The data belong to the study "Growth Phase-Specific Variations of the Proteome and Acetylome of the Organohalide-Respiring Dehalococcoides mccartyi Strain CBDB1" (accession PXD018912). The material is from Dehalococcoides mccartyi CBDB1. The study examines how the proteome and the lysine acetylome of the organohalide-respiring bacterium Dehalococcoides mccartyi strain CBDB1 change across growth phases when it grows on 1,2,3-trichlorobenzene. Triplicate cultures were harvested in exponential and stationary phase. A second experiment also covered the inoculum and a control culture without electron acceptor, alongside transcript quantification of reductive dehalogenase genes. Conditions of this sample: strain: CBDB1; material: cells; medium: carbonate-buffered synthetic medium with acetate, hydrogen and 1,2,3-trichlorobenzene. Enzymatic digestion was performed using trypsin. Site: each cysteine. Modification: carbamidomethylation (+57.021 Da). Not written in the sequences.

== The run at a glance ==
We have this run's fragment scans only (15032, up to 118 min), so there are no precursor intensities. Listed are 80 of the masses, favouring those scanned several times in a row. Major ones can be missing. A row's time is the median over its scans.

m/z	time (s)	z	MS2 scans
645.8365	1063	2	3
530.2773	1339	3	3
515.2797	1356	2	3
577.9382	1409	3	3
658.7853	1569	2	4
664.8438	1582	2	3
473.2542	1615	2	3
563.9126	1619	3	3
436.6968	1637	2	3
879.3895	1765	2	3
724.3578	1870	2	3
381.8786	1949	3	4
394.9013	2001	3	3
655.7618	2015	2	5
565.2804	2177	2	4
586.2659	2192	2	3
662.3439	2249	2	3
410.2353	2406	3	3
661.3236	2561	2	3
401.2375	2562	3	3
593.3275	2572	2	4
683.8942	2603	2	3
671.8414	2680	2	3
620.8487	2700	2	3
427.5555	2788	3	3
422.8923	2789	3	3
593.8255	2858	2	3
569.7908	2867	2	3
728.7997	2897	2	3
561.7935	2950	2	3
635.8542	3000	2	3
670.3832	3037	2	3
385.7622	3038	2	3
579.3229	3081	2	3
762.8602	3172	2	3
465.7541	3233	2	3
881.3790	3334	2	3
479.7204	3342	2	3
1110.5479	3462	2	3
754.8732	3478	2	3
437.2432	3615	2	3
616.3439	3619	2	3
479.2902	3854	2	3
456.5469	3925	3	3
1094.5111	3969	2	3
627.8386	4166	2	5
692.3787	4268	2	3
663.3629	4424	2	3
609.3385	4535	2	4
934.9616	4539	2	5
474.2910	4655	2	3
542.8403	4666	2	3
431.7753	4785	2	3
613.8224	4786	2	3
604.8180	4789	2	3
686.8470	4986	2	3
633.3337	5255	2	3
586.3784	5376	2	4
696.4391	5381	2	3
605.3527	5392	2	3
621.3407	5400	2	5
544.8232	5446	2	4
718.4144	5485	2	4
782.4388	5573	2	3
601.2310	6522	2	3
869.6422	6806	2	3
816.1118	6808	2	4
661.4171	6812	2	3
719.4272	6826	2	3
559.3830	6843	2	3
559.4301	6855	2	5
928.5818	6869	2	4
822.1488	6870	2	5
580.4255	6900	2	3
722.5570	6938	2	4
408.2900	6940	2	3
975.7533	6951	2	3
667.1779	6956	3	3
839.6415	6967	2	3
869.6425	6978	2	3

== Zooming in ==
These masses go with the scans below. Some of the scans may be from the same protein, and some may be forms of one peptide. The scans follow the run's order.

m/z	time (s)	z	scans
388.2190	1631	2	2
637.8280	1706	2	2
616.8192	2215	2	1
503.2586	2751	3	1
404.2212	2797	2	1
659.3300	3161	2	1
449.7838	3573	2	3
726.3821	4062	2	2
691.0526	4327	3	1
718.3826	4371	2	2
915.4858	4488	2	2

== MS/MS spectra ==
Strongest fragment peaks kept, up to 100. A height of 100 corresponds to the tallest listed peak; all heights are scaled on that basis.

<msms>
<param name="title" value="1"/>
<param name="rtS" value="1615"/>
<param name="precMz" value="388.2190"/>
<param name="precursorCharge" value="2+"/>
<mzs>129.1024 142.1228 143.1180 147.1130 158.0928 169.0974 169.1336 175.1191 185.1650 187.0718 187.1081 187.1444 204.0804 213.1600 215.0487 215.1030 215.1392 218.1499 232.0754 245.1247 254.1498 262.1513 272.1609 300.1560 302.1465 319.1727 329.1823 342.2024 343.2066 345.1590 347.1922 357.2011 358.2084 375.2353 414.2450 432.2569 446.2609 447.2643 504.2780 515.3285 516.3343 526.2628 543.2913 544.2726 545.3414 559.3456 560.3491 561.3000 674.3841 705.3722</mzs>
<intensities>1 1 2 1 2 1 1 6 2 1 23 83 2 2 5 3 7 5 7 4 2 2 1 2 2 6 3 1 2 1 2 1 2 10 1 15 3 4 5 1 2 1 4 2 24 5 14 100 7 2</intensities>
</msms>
Interpreted peaks:
y1-17 158.0928
y1 175.1191
int(GE) 187.0718
a2 187.1444
b2 215.1392
y2-17 245.1247
b3-18 254.1498
y2 262.1513
b3 272.1609
int(LGE) 300.1560
y6-17(2+) 329.1823
y3-17 358.2084
y3 375.2353
y4 504.2780
y5-18 543.2913
y5-17 544.2726
y5 561.3000
y6 674.3841
Best candidate: TLGELSR (99%)
From: Beta sliding clamp (dnaN, A0A916KMT6)

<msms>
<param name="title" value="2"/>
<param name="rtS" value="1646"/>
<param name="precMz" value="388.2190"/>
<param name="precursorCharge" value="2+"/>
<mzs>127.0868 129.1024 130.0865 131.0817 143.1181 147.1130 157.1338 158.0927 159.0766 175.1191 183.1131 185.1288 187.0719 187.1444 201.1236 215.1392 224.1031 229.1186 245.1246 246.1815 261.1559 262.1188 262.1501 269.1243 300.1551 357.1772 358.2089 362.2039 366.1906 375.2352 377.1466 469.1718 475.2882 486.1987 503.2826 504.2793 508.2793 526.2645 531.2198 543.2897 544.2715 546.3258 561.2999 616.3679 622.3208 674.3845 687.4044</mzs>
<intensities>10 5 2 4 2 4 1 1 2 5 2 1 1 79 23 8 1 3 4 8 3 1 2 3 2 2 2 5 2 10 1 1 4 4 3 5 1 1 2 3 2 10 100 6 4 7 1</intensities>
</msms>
The same precursor as scan 1. Shared peaks include scan 1's b2, y1, y2, y3, y4, y5 and y6.
Interpreted peaks:
y1-17 158.0927
int(GE-28) 159.0766
y1 175.1191
int(LS-18) 183.1131
int(GE) 187.0719
a2 187.1444
int(LS) 201.1236
b2 215.1392
y2-17 245.1246
y2 262.1501
int(LGE) 300.1551
y3-17 358.2089
y3 375.2352
y4 504.2793
y5-18 543.2897
y5-17 544.2715
y5 561.2999
y6 674.3845
Best candidate: TLGELSR (99%)
From: Beta sliding clamp (dnaN, A0A916KMT6)

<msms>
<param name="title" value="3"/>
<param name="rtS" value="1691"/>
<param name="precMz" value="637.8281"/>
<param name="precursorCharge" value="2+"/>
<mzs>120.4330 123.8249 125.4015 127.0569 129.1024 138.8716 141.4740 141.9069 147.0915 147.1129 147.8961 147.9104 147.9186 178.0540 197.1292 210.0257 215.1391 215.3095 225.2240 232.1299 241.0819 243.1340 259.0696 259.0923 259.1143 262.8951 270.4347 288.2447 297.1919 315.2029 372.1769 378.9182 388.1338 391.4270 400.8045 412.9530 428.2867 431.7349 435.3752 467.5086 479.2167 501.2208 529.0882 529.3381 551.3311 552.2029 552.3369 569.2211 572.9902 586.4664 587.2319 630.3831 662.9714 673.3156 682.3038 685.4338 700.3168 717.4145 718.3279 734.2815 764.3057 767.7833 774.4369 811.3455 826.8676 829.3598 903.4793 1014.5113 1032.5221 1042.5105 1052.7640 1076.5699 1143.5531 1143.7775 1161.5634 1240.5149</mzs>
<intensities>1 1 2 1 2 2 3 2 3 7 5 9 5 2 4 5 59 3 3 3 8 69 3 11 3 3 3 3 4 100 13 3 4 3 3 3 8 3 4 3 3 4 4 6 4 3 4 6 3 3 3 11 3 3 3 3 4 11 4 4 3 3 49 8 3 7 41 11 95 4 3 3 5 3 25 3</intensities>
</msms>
Interpreted peaks:
y1-18 129.1024
y1 147.1129
a2 215.1391
int(EE-18) 241.0819
b2 243.1340
int(EE) 259.0923
y3-18 297.1919
y3 315.2029
b3 372.1769
int(EEE) 388.1338
y4 428.2867
b4 501.2208
y5 529.3381
y6 630.3831
y7 717.4145
y8 774.4369
b8-18 829.3598
y9 903.4793
y10-18 1014.5113
y10 1032.5221
y11-18 1143.5531
y11 1161.5634
Best candidate: IEEEGSTTIPAK (99%)
From: Beta sliding clamp (dnaN, A0A916KMT6)

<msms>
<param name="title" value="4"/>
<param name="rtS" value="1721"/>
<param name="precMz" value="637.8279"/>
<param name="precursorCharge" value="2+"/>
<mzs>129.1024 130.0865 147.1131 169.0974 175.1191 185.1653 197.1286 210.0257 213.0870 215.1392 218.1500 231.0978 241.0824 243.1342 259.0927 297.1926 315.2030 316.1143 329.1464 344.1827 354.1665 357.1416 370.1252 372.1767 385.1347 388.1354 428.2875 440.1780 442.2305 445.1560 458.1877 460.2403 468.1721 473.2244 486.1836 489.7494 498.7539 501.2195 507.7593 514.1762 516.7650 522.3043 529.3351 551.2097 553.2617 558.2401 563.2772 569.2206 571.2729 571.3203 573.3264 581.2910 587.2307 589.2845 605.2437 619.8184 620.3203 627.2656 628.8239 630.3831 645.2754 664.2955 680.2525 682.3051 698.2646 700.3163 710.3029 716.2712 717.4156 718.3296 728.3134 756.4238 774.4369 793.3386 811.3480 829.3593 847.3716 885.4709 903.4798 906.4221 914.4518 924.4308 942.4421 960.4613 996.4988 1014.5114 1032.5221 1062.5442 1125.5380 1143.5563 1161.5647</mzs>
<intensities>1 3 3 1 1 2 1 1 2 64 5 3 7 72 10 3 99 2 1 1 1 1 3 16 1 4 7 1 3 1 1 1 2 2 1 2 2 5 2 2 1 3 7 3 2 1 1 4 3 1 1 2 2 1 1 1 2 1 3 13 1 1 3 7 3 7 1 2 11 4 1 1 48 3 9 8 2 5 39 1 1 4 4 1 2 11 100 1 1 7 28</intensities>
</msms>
Same precursor as scan 3. Recurring here: that scan's y4, y5, y6, y7, y8, y9, y10 and y11.
Interpreted peaks:
y1-18 129.1024
y1-17 130.0865
y1 147.1131
int(PA) 169.0974
a2 215.1392
y2 218.1500
int(EE-28) 231.0978
int(EE-18) 241.0824
b2 243.1342
int(EE) 259.0927
y3-18 297.1926
y3 315.2030
int(EEG) 316.1143
a3 344.1827
b3-18 354.1665
int(EEE-18) 370.1252
b3 372.1767
int(EEE) 388.1354
y4 428.2875
int(EEEG) 445.1560
a4 473.2244
b4 501.2195
y10-18(2+) 507.7593
y10(2+) 516.7650
y5 529.3351
b5 558.2401
y11(2+) 581.2910
b6-18 627.2656
p-18(2+) 628.8239
y6 630.3831
b6 645.2754
y7 717.4156
b7-18 728.3134
y8-18 756.4238
y8 774.4369
b8-18 829.3593
b8 847.3716
y9-18 885.4709
y9 903.4798
b9-18 942.4421
b9 960.4613
y10-18 1014.5114
y10 1032.5221
y11-18 1143.5563
y11 1161.5647
Best candidate: IEEEGSTTIPAK (99%)
From: Beta sliding clamp (dnaN, A0A916KMT6)

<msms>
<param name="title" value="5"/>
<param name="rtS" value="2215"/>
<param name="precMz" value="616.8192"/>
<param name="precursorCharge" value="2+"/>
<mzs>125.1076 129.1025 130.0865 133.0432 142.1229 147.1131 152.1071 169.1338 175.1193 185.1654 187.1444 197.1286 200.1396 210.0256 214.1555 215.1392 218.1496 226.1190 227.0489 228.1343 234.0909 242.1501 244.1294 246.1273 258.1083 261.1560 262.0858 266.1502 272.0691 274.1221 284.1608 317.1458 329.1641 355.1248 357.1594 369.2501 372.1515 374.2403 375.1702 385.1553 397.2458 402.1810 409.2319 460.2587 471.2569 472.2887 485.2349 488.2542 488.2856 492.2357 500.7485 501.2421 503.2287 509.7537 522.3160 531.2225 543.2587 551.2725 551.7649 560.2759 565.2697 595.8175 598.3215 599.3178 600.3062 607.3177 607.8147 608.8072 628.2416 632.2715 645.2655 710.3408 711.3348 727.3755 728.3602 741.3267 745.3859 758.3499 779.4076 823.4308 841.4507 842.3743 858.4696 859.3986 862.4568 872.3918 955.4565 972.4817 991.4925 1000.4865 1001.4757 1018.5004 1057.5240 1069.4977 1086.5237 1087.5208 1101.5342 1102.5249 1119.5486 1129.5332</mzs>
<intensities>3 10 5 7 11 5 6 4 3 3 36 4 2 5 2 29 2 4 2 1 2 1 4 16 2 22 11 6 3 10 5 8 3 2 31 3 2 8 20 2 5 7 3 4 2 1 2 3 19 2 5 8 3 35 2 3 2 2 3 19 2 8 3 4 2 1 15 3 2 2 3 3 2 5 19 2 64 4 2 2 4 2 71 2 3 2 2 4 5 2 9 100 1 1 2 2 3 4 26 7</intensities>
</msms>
Interpreted peaks:
y1-18 129.1025
y1-17 130.0865
immonium C(cam) 133.0432
y1 147.1131
a2 187.1444
b2-18 197.1286
int(NL-28) 200.1396
int(LQ-28) 214.1555
b2 215.1392
int(NL) 228.1343
int(TC-28) 234.0909
int(LQ) 242.1501
y2-17 244.1294
int(CL-28) 246.1273
int(QE) 258.1083
y2 261.1560
int(TC) 262.0858
int(CL) 274.1221
b3-18 357.1594
int(QEN) 372.1515
y3 374.2403
b3 375.1702
int(CLQ) 402.1810
a4 460.2587
y4-17 471.2569
int(LQEN) 485.2349
b4 488.2542
y4 488.2856
y8-18(2+) 500.7485
y8-17(2+) 501.2421
int(TCLQ) 503.2287
y8(2+) 509.7537
int(CLQE) 531.2225
y9-18(2+) 551.2725
y9-17(2+) 551.7649
y9(2+) 560.2759
y5-18 599.3178
p-18(2+) 607.8147
y6-18 727.3755
y6-17 728.3602
y6 745.3859
y7-17 841.4507
b7-17 842.3743
y7 858.4696
b7 859.3986
b8-17 955.4565
b8 972.4817
y8-18 1000.4865
y8-17 1001.4757
y8 1018.5004
b9-17 1069.4977
b9 1086.5237
b9 13C 1087.5208
y9-18 1101.5342
y9-17 1102.5249
y9 1119.5486
Best candidate: LTCLQENLNK (99%)
From: Beta sliding clamp (dnaN, A0A916KMT6)

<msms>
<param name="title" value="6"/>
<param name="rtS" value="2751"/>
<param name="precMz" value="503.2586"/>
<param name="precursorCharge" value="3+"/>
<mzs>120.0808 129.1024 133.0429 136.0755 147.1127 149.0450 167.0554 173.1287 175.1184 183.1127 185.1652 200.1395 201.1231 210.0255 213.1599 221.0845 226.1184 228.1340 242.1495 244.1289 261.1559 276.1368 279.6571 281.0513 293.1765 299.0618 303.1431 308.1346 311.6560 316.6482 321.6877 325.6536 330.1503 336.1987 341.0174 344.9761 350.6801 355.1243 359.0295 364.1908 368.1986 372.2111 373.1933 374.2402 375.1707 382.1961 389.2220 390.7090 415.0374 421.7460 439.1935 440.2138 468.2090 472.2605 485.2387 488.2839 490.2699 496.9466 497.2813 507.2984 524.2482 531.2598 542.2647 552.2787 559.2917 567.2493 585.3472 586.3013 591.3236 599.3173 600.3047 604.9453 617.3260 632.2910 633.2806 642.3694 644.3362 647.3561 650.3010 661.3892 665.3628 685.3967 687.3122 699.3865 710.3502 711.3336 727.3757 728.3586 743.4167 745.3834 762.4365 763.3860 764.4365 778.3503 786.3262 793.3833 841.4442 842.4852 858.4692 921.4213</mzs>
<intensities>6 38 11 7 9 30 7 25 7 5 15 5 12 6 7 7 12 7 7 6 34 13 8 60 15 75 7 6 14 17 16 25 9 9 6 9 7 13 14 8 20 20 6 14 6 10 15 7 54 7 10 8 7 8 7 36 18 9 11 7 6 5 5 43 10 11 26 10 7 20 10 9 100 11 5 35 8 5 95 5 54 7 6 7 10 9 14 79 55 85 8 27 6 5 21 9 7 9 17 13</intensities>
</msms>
Compared with scan 5, the neutral mass is about 275.13 Da heavier. Recurring here: scan 5's y1, y2, y3, y4, y6 and y7. Moved by the same mass: that scan's b2 to 490.2699 (b4 here), b3 to 650.3010 (b5 here), b4 to 763.3860 (b6 here).
Interpreted peaks:
y1-18 129.1024
immonium C(cam) 133.0429
y1 147.1127
y2-17 244.1289
y2 261.1559
b2 276.1368
b5-18(2+) 316.6482
b5(2+) 325.6536
y6-18(2+) 364.1908
y6(2+) 373.1933
y3 374.2402
int(LTC) 375.1707
b6(2+) 382.1961
b3 389.2220
b4-18 472.2605
int(LQEN) 485.2387
y4 488.2839
b4 490.2699
b5-64 586.3013
y5-18 599.3173
y5-17 600.3047
y5 617.3260
b5-18 632.2910
b5-17 633.2806
b5 650.3010
b6-64 699.3865
y6-18 727.3757
y6-17 728.3586
y6 745.3834
b6 763.3860
y7-17 841.4442
y7 858.4692
Best candidate: M[+15.9949]KLTCLQENLNK (99%)
From: Beta sliding clamp (dnaN, A0A916KMT6)

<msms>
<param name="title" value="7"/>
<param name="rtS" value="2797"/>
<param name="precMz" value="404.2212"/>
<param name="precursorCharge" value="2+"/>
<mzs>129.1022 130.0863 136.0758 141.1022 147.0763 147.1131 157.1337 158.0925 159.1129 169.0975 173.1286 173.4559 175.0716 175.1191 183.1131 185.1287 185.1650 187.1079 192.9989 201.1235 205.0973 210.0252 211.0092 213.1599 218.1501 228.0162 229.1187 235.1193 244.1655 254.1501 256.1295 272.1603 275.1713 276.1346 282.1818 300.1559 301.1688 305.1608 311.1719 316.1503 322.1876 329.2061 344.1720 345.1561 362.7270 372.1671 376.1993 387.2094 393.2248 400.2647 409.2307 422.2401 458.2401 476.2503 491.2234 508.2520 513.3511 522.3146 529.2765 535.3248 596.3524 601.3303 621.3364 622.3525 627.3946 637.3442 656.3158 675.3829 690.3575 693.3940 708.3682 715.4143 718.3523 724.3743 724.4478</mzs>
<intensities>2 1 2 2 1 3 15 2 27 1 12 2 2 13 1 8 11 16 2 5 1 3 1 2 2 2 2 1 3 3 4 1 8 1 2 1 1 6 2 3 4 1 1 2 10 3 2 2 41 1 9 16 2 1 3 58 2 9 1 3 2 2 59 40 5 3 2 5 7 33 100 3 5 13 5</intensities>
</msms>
Interpreted peaks:
y1-17 158.0925
a2 159.1129
b2-18 169.0975
int(SI-28) 173.1286
y1 175.1191
int(SI-18) 183.1131
b2 187.1079
int(SI) 201.1235
int(ID) 229.1187
b3-18 282.1818
int(IDA) 300.1559
y2-17 305.1608
y5(2+) 311.1719
int(SID) 316.1503
y2 322.1876
y3-17 376.1993
y3 393.2248
y4-17 491.2234
y4 508.2520
y5 621.3364
y6-18 690.3575
y6 708.3682
Best candidate: VSIDAFR (99%)
From: Beta sliding clamp (dnaN, A0A916KMT6)
Probable second peptide in the scan: IASIFGAK, charge 2, m/z 403.74; its peaks: y1 147.1131, b2 185.1287, y2 218.1501, b3 272.1603, y3 275.1713, y4 422.2401, y5 535.3248, y6 622.3525, y7 693.3940

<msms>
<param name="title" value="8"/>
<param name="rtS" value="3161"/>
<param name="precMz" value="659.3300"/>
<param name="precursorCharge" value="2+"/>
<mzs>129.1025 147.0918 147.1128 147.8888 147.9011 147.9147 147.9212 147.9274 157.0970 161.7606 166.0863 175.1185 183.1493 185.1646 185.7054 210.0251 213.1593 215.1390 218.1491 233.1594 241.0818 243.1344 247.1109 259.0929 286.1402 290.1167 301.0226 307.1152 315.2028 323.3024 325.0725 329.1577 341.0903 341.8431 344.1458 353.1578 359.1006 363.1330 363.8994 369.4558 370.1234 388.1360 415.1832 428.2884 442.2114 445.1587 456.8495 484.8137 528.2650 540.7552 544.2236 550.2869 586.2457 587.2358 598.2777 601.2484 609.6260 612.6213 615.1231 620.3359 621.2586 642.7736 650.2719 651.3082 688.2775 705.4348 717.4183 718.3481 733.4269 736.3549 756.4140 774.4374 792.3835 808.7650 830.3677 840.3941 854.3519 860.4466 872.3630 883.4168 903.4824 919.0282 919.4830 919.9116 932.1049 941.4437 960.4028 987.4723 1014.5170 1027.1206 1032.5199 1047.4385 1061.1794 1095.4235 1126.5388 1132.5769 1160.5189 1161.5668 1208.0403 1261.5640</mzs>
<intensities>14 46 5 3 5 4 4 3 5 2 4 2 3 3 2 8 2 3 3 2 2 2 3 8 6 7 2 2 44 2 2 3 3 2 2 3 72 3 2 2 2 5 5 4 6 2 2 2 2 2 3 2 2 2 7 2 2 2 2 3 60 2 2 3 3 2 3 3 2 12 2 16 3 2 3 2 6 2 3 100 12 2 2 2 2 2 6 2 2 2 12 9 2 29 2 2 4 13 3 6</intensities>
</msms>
Against scan 3, this peptide measures about 43.00 Da heavier. The peaks in common include that scan's y1, y3, y4, y7, y8, y9, y10 and y11. Shifted by that mass: that scan's b2 to 286.1402, b3 to 415.1832, b4 to 544.2236.
Interpreted peaks:
a1 129.1025
y1 147.1128
b1 157.0970
y2 218.1491
b2 286.1402
y3 315.2028
int(EEE-18) 370.1234
int(EEE) 388.1360
b3 415.1832
y4 428.2884
int(EEEG) 445.1587
b4 544.2236
b5 601.2484
b6 688.2775
y7 717.4183
y8 774.4374
b8-18 872.3630
y9 903.4824
y10-18 1014.5170
y10 1032.5199
y11 1161.5668
Best candidate: [+43.0058]-IEEEGSTTIPAK (90%)
From: Beta sliding clamp (dnaN, A0A916KMT6)

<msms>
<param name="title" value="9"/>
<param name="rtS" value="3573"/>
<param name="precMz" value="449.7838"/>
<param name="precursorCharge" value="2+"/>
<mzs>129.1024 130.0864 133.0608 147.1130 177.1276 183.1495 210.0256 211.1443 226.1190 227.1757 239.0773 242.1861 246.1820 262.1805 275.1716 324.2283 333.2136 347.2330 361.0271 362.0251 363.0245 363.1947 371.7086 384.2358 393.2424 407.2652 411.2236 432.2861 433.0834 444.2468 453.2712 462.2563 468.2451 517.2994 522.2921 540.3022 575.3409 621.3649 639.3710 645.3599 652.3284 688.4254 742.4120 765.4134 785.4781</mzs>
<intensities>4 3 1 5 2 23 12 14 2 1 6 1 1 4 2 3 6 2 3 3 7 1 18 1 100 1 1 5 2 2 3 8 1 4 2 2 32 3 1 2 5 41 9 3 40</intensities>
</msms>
Interpreted peaks:
y1-18 129.1024
y1-17 130.0864
y1 147.1130
a2 183.1495
b2 211.1443
int(LL) 227.1757
y2 246.1820
b3 324.2283
y3 333.2136
y7-18(2+) 384.2358
y7(2+) 393.2424
y4-18 444.2468
int(PLLE) 453.2712
y4 462.2563
int(PLLES) 540.3022
y5 575.3409
int(PLLESV) 639.3710
y6 688.4254
y7 785.4781
Best candidate: LPLLESVK (99%)
From: Beta sliding clamp (dnaN, A0A916KMT6)

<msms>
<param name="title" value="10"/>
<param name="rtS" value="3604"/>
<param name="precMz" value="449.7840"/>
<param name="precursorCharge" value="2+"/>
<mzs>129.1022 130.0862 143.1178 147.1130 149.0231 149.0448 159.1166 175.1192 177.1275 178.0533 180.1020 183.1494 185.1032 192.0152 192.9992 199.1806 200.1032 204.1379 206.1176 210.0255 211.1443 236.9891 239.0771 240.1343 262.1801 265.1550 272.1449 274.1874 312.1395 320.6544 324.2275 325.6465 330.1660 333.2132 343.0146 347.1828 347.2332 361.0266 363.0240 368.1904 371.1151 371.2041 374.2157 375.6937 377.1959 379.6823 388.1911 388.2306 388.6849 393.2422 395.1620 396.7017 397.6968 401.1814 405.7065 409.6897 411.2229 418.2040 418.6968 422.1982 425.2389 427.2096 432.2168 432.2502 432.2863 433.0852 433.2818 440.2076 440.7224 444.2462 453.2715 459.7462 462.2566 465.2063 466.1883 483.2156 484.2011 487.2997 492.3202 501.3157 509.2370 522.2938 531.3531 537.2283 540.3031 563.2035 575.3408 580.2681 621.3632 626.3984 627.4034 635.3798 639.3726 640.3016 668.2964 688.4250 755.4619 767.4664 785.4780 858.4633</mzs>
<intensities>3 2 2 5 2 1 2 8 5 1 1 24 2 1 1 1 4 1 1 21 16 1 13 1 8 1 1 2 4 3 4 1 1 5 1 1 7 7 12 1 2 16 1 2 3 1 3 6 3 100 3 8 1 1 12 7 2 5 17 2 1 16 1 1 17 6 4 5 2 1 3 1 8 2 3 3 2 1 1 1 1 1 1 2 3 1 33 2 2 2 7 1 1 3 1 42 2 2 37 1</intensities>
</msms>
The same precursor as scan 9. The peaks in common include scan 9's b3, y1, y3, y4, y5, y6, y7 and y7(2+).
Interpreted peaks:
y1-18 129.1022
y1-17 130.0862
y1 147.1130
a2 183.1494
b2 211.1443
b3 324.2275
int(LES) 330.1660
y3 333.2132
y7(2+) 393.2422
y4-18 444.2462
int(PLLE) 453.2715
y4 462.2566
int(PLLES) 540.3031
y5 575.3408
b6-18 635.3798
int(PLLESV) 639.3726
y6 688.4250
y7-18 767.4664
y7 785.4780
Best candidate: LPLLESVK (99%)
From: Beta sliding clamp (dnaN, A0A916KMT6)

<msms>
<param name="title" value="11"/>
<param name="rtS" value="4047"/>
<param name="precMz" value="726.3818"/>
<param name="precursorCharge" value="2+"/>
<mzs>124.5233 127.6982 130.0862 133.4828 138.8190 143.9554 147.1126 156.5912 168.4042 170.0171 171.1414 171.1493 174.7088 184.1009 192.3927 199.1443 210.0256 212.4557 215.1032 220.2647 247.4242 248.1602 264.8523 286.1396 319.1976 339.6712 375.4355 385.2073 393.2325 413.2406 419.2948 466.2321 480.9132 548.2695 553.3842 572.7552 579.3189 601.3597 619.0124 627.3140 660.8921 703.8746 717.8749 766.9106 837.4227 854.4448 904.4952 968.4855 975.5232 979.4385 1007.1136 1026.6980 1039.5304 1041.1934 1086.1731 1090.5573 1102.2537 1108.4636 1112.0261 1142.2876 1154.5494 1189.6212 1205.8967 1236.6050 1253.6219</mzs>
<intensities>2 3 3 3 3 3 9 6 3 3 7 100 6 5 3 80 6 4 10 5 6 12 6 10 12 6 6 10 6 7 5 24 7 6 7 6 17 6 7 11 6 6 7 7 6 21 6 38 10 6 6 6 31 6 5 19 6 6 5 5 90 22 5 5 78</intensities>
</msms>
Interpreted peaks:
y1-17 130.0862
y1 147.1126
a2 171.1493
b2 199.1443
int(VD) 215.1032
y2 248.1602
int(VDA) 286.1396
y3 319.1976
int(VVDA) 385.2073
b4 413.2406
y4 466.2321
y5 579.3189
y11(2+) 627.3140
p-17(2+) 717.8749
y7-17 837.4227
y7 854.4448
y8-64 904.4952
y8 968.4855
y9-64 975.5232
y9 1039.5304
y10-64 1090.5573
y10 1154.5494
y11-64 1189.6212
y11-17 1236.6050
y11 1253.6219
Best candidate: VVVDANQFLM[+15.9949]ATK (99%)
From: Beta sliding clamp (dnaN, A0A916KMT6)

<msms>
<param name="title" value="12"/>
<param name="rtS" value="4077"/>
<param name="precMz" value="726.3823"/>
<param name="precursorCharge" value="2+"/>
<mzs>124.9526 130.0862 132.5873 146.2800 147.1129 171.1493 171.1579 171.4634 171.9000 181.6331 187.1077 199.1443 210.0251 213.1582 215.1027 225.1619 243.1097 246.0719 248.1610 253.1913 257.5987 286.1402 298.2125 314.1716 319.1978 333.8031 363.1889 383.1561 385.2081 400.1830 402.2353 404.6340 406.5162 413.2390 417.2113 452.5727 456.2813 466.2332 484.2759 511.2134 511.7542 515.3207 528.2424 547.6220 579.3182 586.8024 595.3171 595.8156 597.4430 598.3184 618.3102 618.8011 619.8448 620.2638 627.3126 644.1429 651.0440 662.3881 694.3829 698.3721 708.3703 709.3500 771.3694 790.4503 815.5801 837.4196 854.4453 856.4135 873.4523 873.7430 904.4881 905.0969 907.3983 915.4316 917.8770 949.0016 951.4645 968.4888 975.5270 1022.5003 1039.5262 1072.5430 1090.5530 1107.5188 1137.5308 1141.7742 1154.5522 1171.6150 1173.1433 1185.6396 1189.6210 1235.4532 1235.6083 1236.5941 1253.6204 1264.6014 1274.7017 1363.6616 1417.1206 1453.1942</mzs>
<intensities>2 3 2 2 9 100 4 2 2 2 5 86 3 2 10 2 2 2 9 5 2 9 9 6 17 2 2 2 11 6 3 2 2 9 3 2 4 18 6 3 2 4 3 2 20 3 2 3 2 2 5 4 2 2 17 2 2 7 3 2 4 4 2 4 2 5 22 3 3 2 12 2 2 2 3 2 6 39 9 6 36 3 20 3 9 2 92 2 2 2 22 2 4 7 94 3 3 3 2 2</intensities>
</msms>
The same precursor as scan 11. Shared peaks include that scan's y4, y5, y7, y8, y9, y10, y11 and y11(2+).
Interpreted peaks:
y1-17 130.0862
y1 147.1129
a2 171.1493
int(VD-28) 187.1077
b2 199.1443
int(VD) 215.1027
int(NQ) 243.1097
y2 248.1610
int(VDA) 286.1402
b3 298.2125
int(VVD) 314.1716
y3 319.1978
int(VVDA) 385.2081
int(VDAN) 400.1830
y4-64 402.2353
b4 413.2390
a5 456.2813
y4 466.2332
b5 484.2759
y9-17(2+) 511.7542
y5-64 515.3207
y5 579.3182
y11-64(2+) 595.3171
y11-64(2+) 13C 595.8156
b6 598.3184
y11-18(2+) 618.3102
y11-17(2+) 618.8011
y11(2+) 627.3126
y6-64 662.3881
p-64(2+) 694.3829
b7-18 708.3703
b7-17 709.3500
y7-64 790.4503
y7-17 837.4196
y7 854.4453
b8-17 856.4135
b8 873.4523
y8-64 904.4881
y8-17 951.4645
y8 968.4888
y9-64 975.5270
y9-17 1022.5003
y9 1039.5262
y10-64 1090.5530
y10-17 1137.5308
y10 1154.5522
y11-64 1189.6210
y11-18 1235.6083
y11-17 1236.5941
y11 1253.6204
Best candidate: VVVDANQFLM[+15.9949]ATK (99%)
From: Beta sliding clamp (dnaN, A0A916KMT6)

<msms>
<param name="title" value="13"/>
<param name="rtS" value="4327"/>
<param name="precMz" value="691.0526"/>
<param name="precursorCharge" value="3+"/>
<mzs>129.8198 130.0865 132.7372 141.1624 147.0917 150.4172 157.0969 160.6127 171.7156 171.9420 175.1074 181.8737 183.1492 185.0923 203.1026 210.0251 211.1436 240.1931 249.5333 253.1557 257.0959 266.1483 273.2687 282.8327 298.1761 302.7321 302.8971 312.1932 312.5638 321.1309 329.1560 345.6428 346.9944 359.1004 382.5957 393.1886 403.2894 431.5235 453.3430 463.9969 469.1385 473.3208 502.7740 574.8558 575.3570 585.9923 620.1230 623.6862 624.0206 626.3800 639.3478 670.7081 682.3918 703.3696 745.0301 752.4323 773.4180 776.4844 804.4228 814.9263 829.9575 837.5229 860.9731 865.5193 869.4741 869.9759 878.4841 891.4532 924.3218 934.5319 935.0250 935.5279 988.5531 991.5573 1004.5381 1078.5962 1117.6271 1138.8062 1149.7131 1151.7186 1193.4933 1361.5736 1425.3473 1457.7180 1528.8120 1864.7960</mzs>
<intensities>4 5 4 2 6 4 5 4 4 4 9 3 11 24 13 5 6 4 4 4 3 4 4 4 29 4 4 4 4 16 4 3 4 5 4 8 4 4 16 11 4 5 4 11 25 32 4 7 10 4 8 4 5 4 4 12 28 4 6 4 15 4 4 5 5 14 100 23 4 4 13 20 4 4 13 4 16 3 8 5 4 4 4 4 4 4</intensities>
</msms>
Interpreted peaks:
y1-17 130.0865
a2 175.1074
int(LP-28) 183.1492
b2-18 185.0923
b2 203.1026
int(LP) 211.1436
b3-18 298.1761
int(TLP) 312.1932
int(DGR) 329.1560
y4 473.3208
y9(2+) 502.7740
y16(3+) 585.9923
y17(3+) 623.6862
y17(3+) 13C 624.0206
int(PITNNV) 639.3478
y6 703.3696
y14(2+) 773.4180
y7 804.4228
y15(2+) 829.9575
y16-18(2+) 869.4741
y16-17(2+) 869.9759
y16(2+) 878.4841
y8 891.4532
y17(2+) 935.0250
y17(2+) 13C 935.5279
y9 1004.5381
y10 1117.6271
y14-17 1528.8120
Best candidate: TTLPITNNVLISTDDGRLK (99%)
From: Beta sliding clamp (dnaN, A0A916KMT6)

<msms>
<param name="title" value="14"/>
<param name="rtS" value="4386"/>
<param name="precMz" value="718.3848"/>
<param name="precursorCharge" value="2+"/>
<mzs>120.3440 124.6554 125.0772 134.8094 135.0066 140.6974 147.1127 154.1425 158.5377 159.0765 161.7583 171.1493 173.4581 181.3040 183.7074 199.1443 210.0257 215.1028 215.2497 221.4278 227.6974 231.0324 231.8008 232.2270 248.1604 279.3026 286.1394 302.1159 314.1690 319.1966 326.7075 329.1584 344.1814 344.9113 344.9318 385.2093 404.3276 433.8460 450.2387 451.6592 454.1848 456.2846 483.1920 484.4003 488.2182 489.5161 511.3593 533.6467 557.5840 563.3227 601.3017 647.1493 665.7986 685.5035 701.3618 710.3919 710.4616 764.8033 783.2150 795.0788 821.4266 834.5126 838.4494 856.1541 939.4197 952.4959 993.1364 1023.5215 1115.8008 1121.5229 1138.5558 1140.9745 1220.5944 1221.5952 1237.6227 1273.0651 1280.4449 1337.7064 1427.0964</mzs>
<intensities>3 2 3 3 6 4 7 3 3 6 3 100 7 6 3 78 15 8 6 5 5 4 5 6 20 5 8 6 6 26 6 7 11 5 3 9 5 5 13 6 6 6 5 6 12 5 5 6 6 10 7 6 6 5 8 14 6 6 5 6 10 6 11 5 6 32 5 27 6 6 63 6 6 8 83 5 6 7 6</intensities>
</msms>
Relative to scan 11, this peptide measures about 15.99 Da lighter. Recurring here: scan 11's b2, y1, y2 and y3. Moved by the same mass: that scan's y4 to 450.2387, y5 to 563.3227, y7 to 838.4494, y8 to 952.4959, y9 to 1023.5215.
Interpreted peaks:
y1 147.1127
a2 171.1493
b2 199.1443
int(VD) 215.1028
y2 248.1604
int(VDA) 286.1394
int(VVD) 314.1690
y3 319.1966
int(VVDA) 385.2093
y4 450.2387
y5 563.3227
y6 710.3919
y7-17 821.4266
y7 838.4494
y8 952.4959
y9 1023.5215
y10-17 1121.5229
y10 1138.5558
y11-17 1220.5944
y11-17 13C 1221.5952
y11 1237.6227
Best candidate: VVVDANQFLMATK (99%)
From: Beta sliding clamp (dnaN, A0A916KMT6)

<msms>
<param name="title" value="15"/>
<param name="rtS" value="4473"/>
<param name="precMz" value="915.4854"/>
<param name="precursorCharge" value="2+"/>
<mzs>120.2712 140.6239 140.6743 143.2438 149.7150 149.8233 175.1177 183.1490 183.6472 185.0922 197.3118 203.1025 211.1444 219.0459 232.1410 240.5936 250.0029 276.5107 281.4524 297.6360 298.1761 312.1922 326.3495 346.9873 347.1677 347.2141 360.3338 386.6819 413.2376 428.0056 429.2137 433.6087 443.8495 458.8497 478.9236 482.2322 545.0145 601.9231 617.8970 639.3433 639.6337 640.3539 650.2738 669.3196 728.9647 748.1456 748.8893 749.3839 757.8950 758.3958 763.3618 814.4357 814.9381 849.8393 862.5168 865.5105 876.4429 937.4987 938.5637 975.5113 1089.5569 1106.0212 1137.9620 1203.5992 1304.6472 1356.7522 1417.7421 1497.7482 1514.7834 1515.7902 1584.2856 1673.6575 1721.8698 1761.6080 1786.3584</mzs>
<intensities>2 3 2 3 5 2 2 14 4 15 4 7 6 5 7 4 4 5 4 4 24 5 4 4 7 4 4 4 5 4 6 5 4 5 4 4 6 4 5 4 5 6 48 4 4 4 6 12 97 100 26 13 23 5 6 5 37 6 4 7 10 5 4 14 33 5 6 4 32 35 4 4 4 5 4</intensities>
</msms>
Compared with scan 13, the neutral mass is about 241.18 Da lighter. Shared peaks include scan 13's b2. Shifted by that mass, divided by the ion's charge: scan 13's y4 to 232.1410 (y2 here), y8 to 650.2738 (y6 here), y9 to 763.3618 (y7 here), y10 to 876.4429 (y8 here), y16(2+) to 757.8950 (y14(2+) here).
Interpreted peaks:
y1 175.1177
int(LP-28) 183.1490
b2-18 185.0922
b2 203.1025
int(LP) 211.1444
y2 232.1410
b3-18 298.1761
int(TLP) 312.1922
y3 347.1677
b4 413.2376
int(PITNNV) 639.3433
y6 650.2738
y14-18(2+) 748.8893
y14-17(2+) 749.3839
y14(2+) 757.8950
y14(2+) 13C 758.3958
y7 763.3618
y15(2+) 814.4357
y15(2+) 13C 814.9381
y8 876.4429
b9-17 937.4987
y9 975.5113
y10 1089.5569
y11 1203.5992
y12 1304.6472
y13 1417.7421
y14-17 1497.7482
y14 1514.7834
y14 13C 1515.7902
Best candidate: TTLPITNNVLISTDDGR (99%)
From: Beta sliding clamp (dnaN, A0A916KMT6)

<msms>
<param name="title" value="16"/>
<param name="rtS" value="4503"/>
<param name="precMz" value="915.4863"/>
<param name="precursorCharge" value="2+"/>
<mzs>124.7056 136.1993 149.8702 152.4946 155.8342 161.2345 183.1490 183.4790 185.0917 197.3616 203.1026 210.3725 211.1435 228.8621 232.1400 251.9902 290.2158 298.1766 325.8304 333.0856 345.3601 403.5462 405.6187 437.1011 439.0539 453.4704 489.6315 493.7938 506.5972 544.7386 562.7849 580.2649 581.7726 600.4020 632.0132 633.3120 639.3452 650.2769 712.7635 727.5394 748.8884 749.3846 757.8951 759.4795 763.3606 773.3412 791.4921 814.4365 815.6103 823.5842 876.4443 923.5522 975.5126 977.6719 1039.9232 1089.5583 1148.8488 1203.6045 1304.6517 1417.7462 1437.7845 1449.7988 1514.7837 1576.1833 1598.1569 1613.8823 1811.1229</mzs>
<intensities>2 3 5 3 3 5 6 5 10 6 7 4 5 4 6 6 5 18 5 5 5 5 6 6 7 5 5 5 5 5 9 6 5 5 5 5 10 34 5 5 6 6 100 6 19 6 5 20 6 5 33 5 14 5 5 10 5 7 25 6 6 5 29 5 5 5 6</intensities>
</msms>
The same precursor as scan 15. Shared peaks include scan 15's y9, y10, y11, y12, y13, y14, y14(2+) and y15(2+).
Interpreted peaks:
int(LP-28) 183.1490
b2-18 185.0917
b2 203.1026
int(LP) 211.1435
y2 232.1400
b3-18 298.1766
int(PITNNV) 639.3452
y6 650.2769
y14-18(2+) 748.8884
y14-17(2+) 749.3846
y14(2+) 757.8951
y7 763.3606
y15(2+) 814.4365
y8 876.4443
y9 975.5126
y10 1089.5583
y11 1203.6045
y12 1304.6517
y13 1417.7462
y14 1514.7837
Best candidate: TTLPITNNVLISTDDGR (99%)
From: Beta sliding clamp (dnaN, A0A916KMT6)

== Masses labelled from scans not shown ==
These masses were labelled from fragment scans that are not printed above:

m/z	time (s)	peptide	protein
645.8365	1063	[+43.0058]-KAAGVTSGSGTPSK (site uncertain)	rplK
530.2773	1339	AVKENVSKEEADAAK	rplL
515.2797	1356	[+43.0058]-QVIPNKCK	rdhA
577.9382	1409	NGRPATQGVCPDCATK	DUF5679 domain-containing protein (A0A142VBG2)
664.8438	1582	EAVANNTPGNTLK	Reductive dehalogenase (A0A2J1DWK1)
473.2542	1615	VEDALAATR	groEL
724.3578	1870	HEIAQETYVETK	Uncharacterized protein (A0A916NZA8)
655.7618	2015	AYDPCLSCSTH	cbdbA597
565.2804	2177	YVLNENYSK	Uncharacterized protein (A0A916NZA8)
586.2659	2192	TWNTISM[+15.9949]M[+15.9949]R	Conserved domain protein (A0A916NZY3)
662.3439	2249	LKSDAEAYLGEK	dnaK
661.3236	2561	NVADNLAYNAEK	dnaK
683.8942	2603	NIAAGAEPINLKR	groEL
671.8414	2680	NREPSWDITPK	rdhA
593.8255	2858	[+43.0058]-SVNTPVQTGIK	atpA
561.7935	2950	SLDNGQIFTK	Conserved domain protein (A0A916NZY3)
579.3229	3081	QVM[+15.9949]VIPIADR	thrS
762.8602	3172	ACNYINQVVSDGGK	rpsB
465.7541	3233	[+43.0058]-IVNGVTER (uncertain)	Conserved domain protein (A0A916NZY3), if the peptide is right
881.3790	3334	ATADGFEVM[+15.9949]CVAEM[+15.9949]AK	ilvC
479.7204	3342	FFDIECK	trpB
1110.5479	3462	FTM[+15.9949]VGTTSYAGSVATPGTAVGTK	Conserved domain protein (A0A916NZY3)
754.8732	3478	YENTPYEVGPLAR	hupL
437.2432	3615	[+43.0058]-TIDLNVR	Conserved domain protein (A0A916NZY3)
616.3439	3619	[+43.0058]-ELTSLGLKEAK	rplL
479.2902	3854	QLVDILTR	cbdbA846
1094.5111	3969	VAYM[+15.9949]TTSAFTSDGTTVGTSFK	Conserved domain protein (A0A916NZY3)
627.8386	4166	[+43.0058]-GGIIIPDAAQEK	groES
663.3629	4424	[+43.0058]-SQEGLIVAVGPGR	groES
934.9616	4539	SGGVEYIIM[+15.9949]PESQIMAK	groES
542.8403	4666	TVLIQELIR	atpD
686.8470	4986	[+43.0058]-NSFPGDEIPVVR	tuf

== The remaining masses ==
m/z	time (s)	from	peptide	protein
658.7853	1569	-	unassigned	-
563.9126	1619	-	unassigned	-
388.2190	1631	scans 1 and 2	TLGELSR	dnaN
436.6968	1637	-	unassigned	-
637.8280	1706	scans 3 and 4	IEEEGSTTIPAK	dnaN
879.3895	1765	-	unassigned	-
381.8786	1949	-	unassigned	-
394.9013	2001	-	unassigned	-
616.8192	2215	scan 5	LTCLQENLNK	dnaN
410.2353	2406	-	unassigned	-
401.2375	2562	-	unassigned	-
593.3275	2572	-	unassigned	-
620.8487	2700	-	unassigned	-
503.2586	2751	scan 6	M[+15.9949]KLTCLQENLNK	dnaN
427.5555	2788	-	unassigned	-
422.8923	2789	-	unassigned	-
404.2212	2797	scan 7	VSIDAFR	dnaN
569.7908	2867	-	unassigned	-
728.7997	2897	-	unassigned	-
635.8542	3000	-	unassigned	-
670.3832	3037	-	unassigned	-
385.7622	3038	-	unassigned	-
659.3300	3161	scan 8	[+43.0058]-IEEEGSTTIPAK	dnaN
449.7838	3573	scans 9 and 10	LPLLESVK	dnaN
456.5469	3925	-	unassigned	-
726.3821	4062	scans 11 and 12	VVVDANQFLM[+15.9949]ATK	dnaN
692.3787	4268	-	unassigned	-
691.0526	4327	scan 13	TTLPITNNVLISTDDGRLK	dnaN
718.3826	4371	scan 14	VVVDANQFLMATK	dnaN
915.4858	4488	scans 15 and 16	TTLPITNNVLISTDDGR	dnaN
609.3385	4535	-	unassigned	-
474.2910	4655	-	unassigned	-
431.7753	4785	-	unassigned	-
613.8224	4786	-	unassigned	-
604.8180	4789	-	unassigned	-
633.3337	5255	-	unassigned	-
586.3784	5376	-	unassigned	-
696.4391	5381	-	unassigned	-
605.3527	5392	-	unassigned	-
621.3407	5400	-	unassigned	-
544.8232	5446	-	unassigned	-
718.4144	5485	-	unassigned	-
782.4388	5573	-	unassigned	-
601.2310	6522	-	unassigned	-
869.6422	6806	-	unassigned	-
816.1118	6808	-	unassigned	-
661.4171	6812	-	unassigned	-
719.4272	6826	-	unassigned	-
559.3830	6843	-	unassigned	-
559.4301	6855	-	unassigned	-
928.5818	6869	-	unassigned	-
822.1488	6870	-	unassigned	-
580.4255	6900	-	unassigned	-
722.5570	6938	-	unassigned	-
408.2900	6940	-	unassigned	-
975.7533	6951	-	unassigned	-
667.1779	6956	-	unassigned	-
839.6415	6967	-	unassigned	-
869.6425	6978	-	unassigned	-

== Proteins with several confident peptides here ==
- Scans 1, 2, 3, 4, 5, 6, 7, 8, 9, 10, 11, 12, 13, 14, 15 and 16: 9 peptides of Beta sliding clamp (dnaN, A0A916KMT6). These scans cover residues 1-12, 25-43, 61-72, 130-136, 182-189, 200-206 and 260-272 of its 378 residues.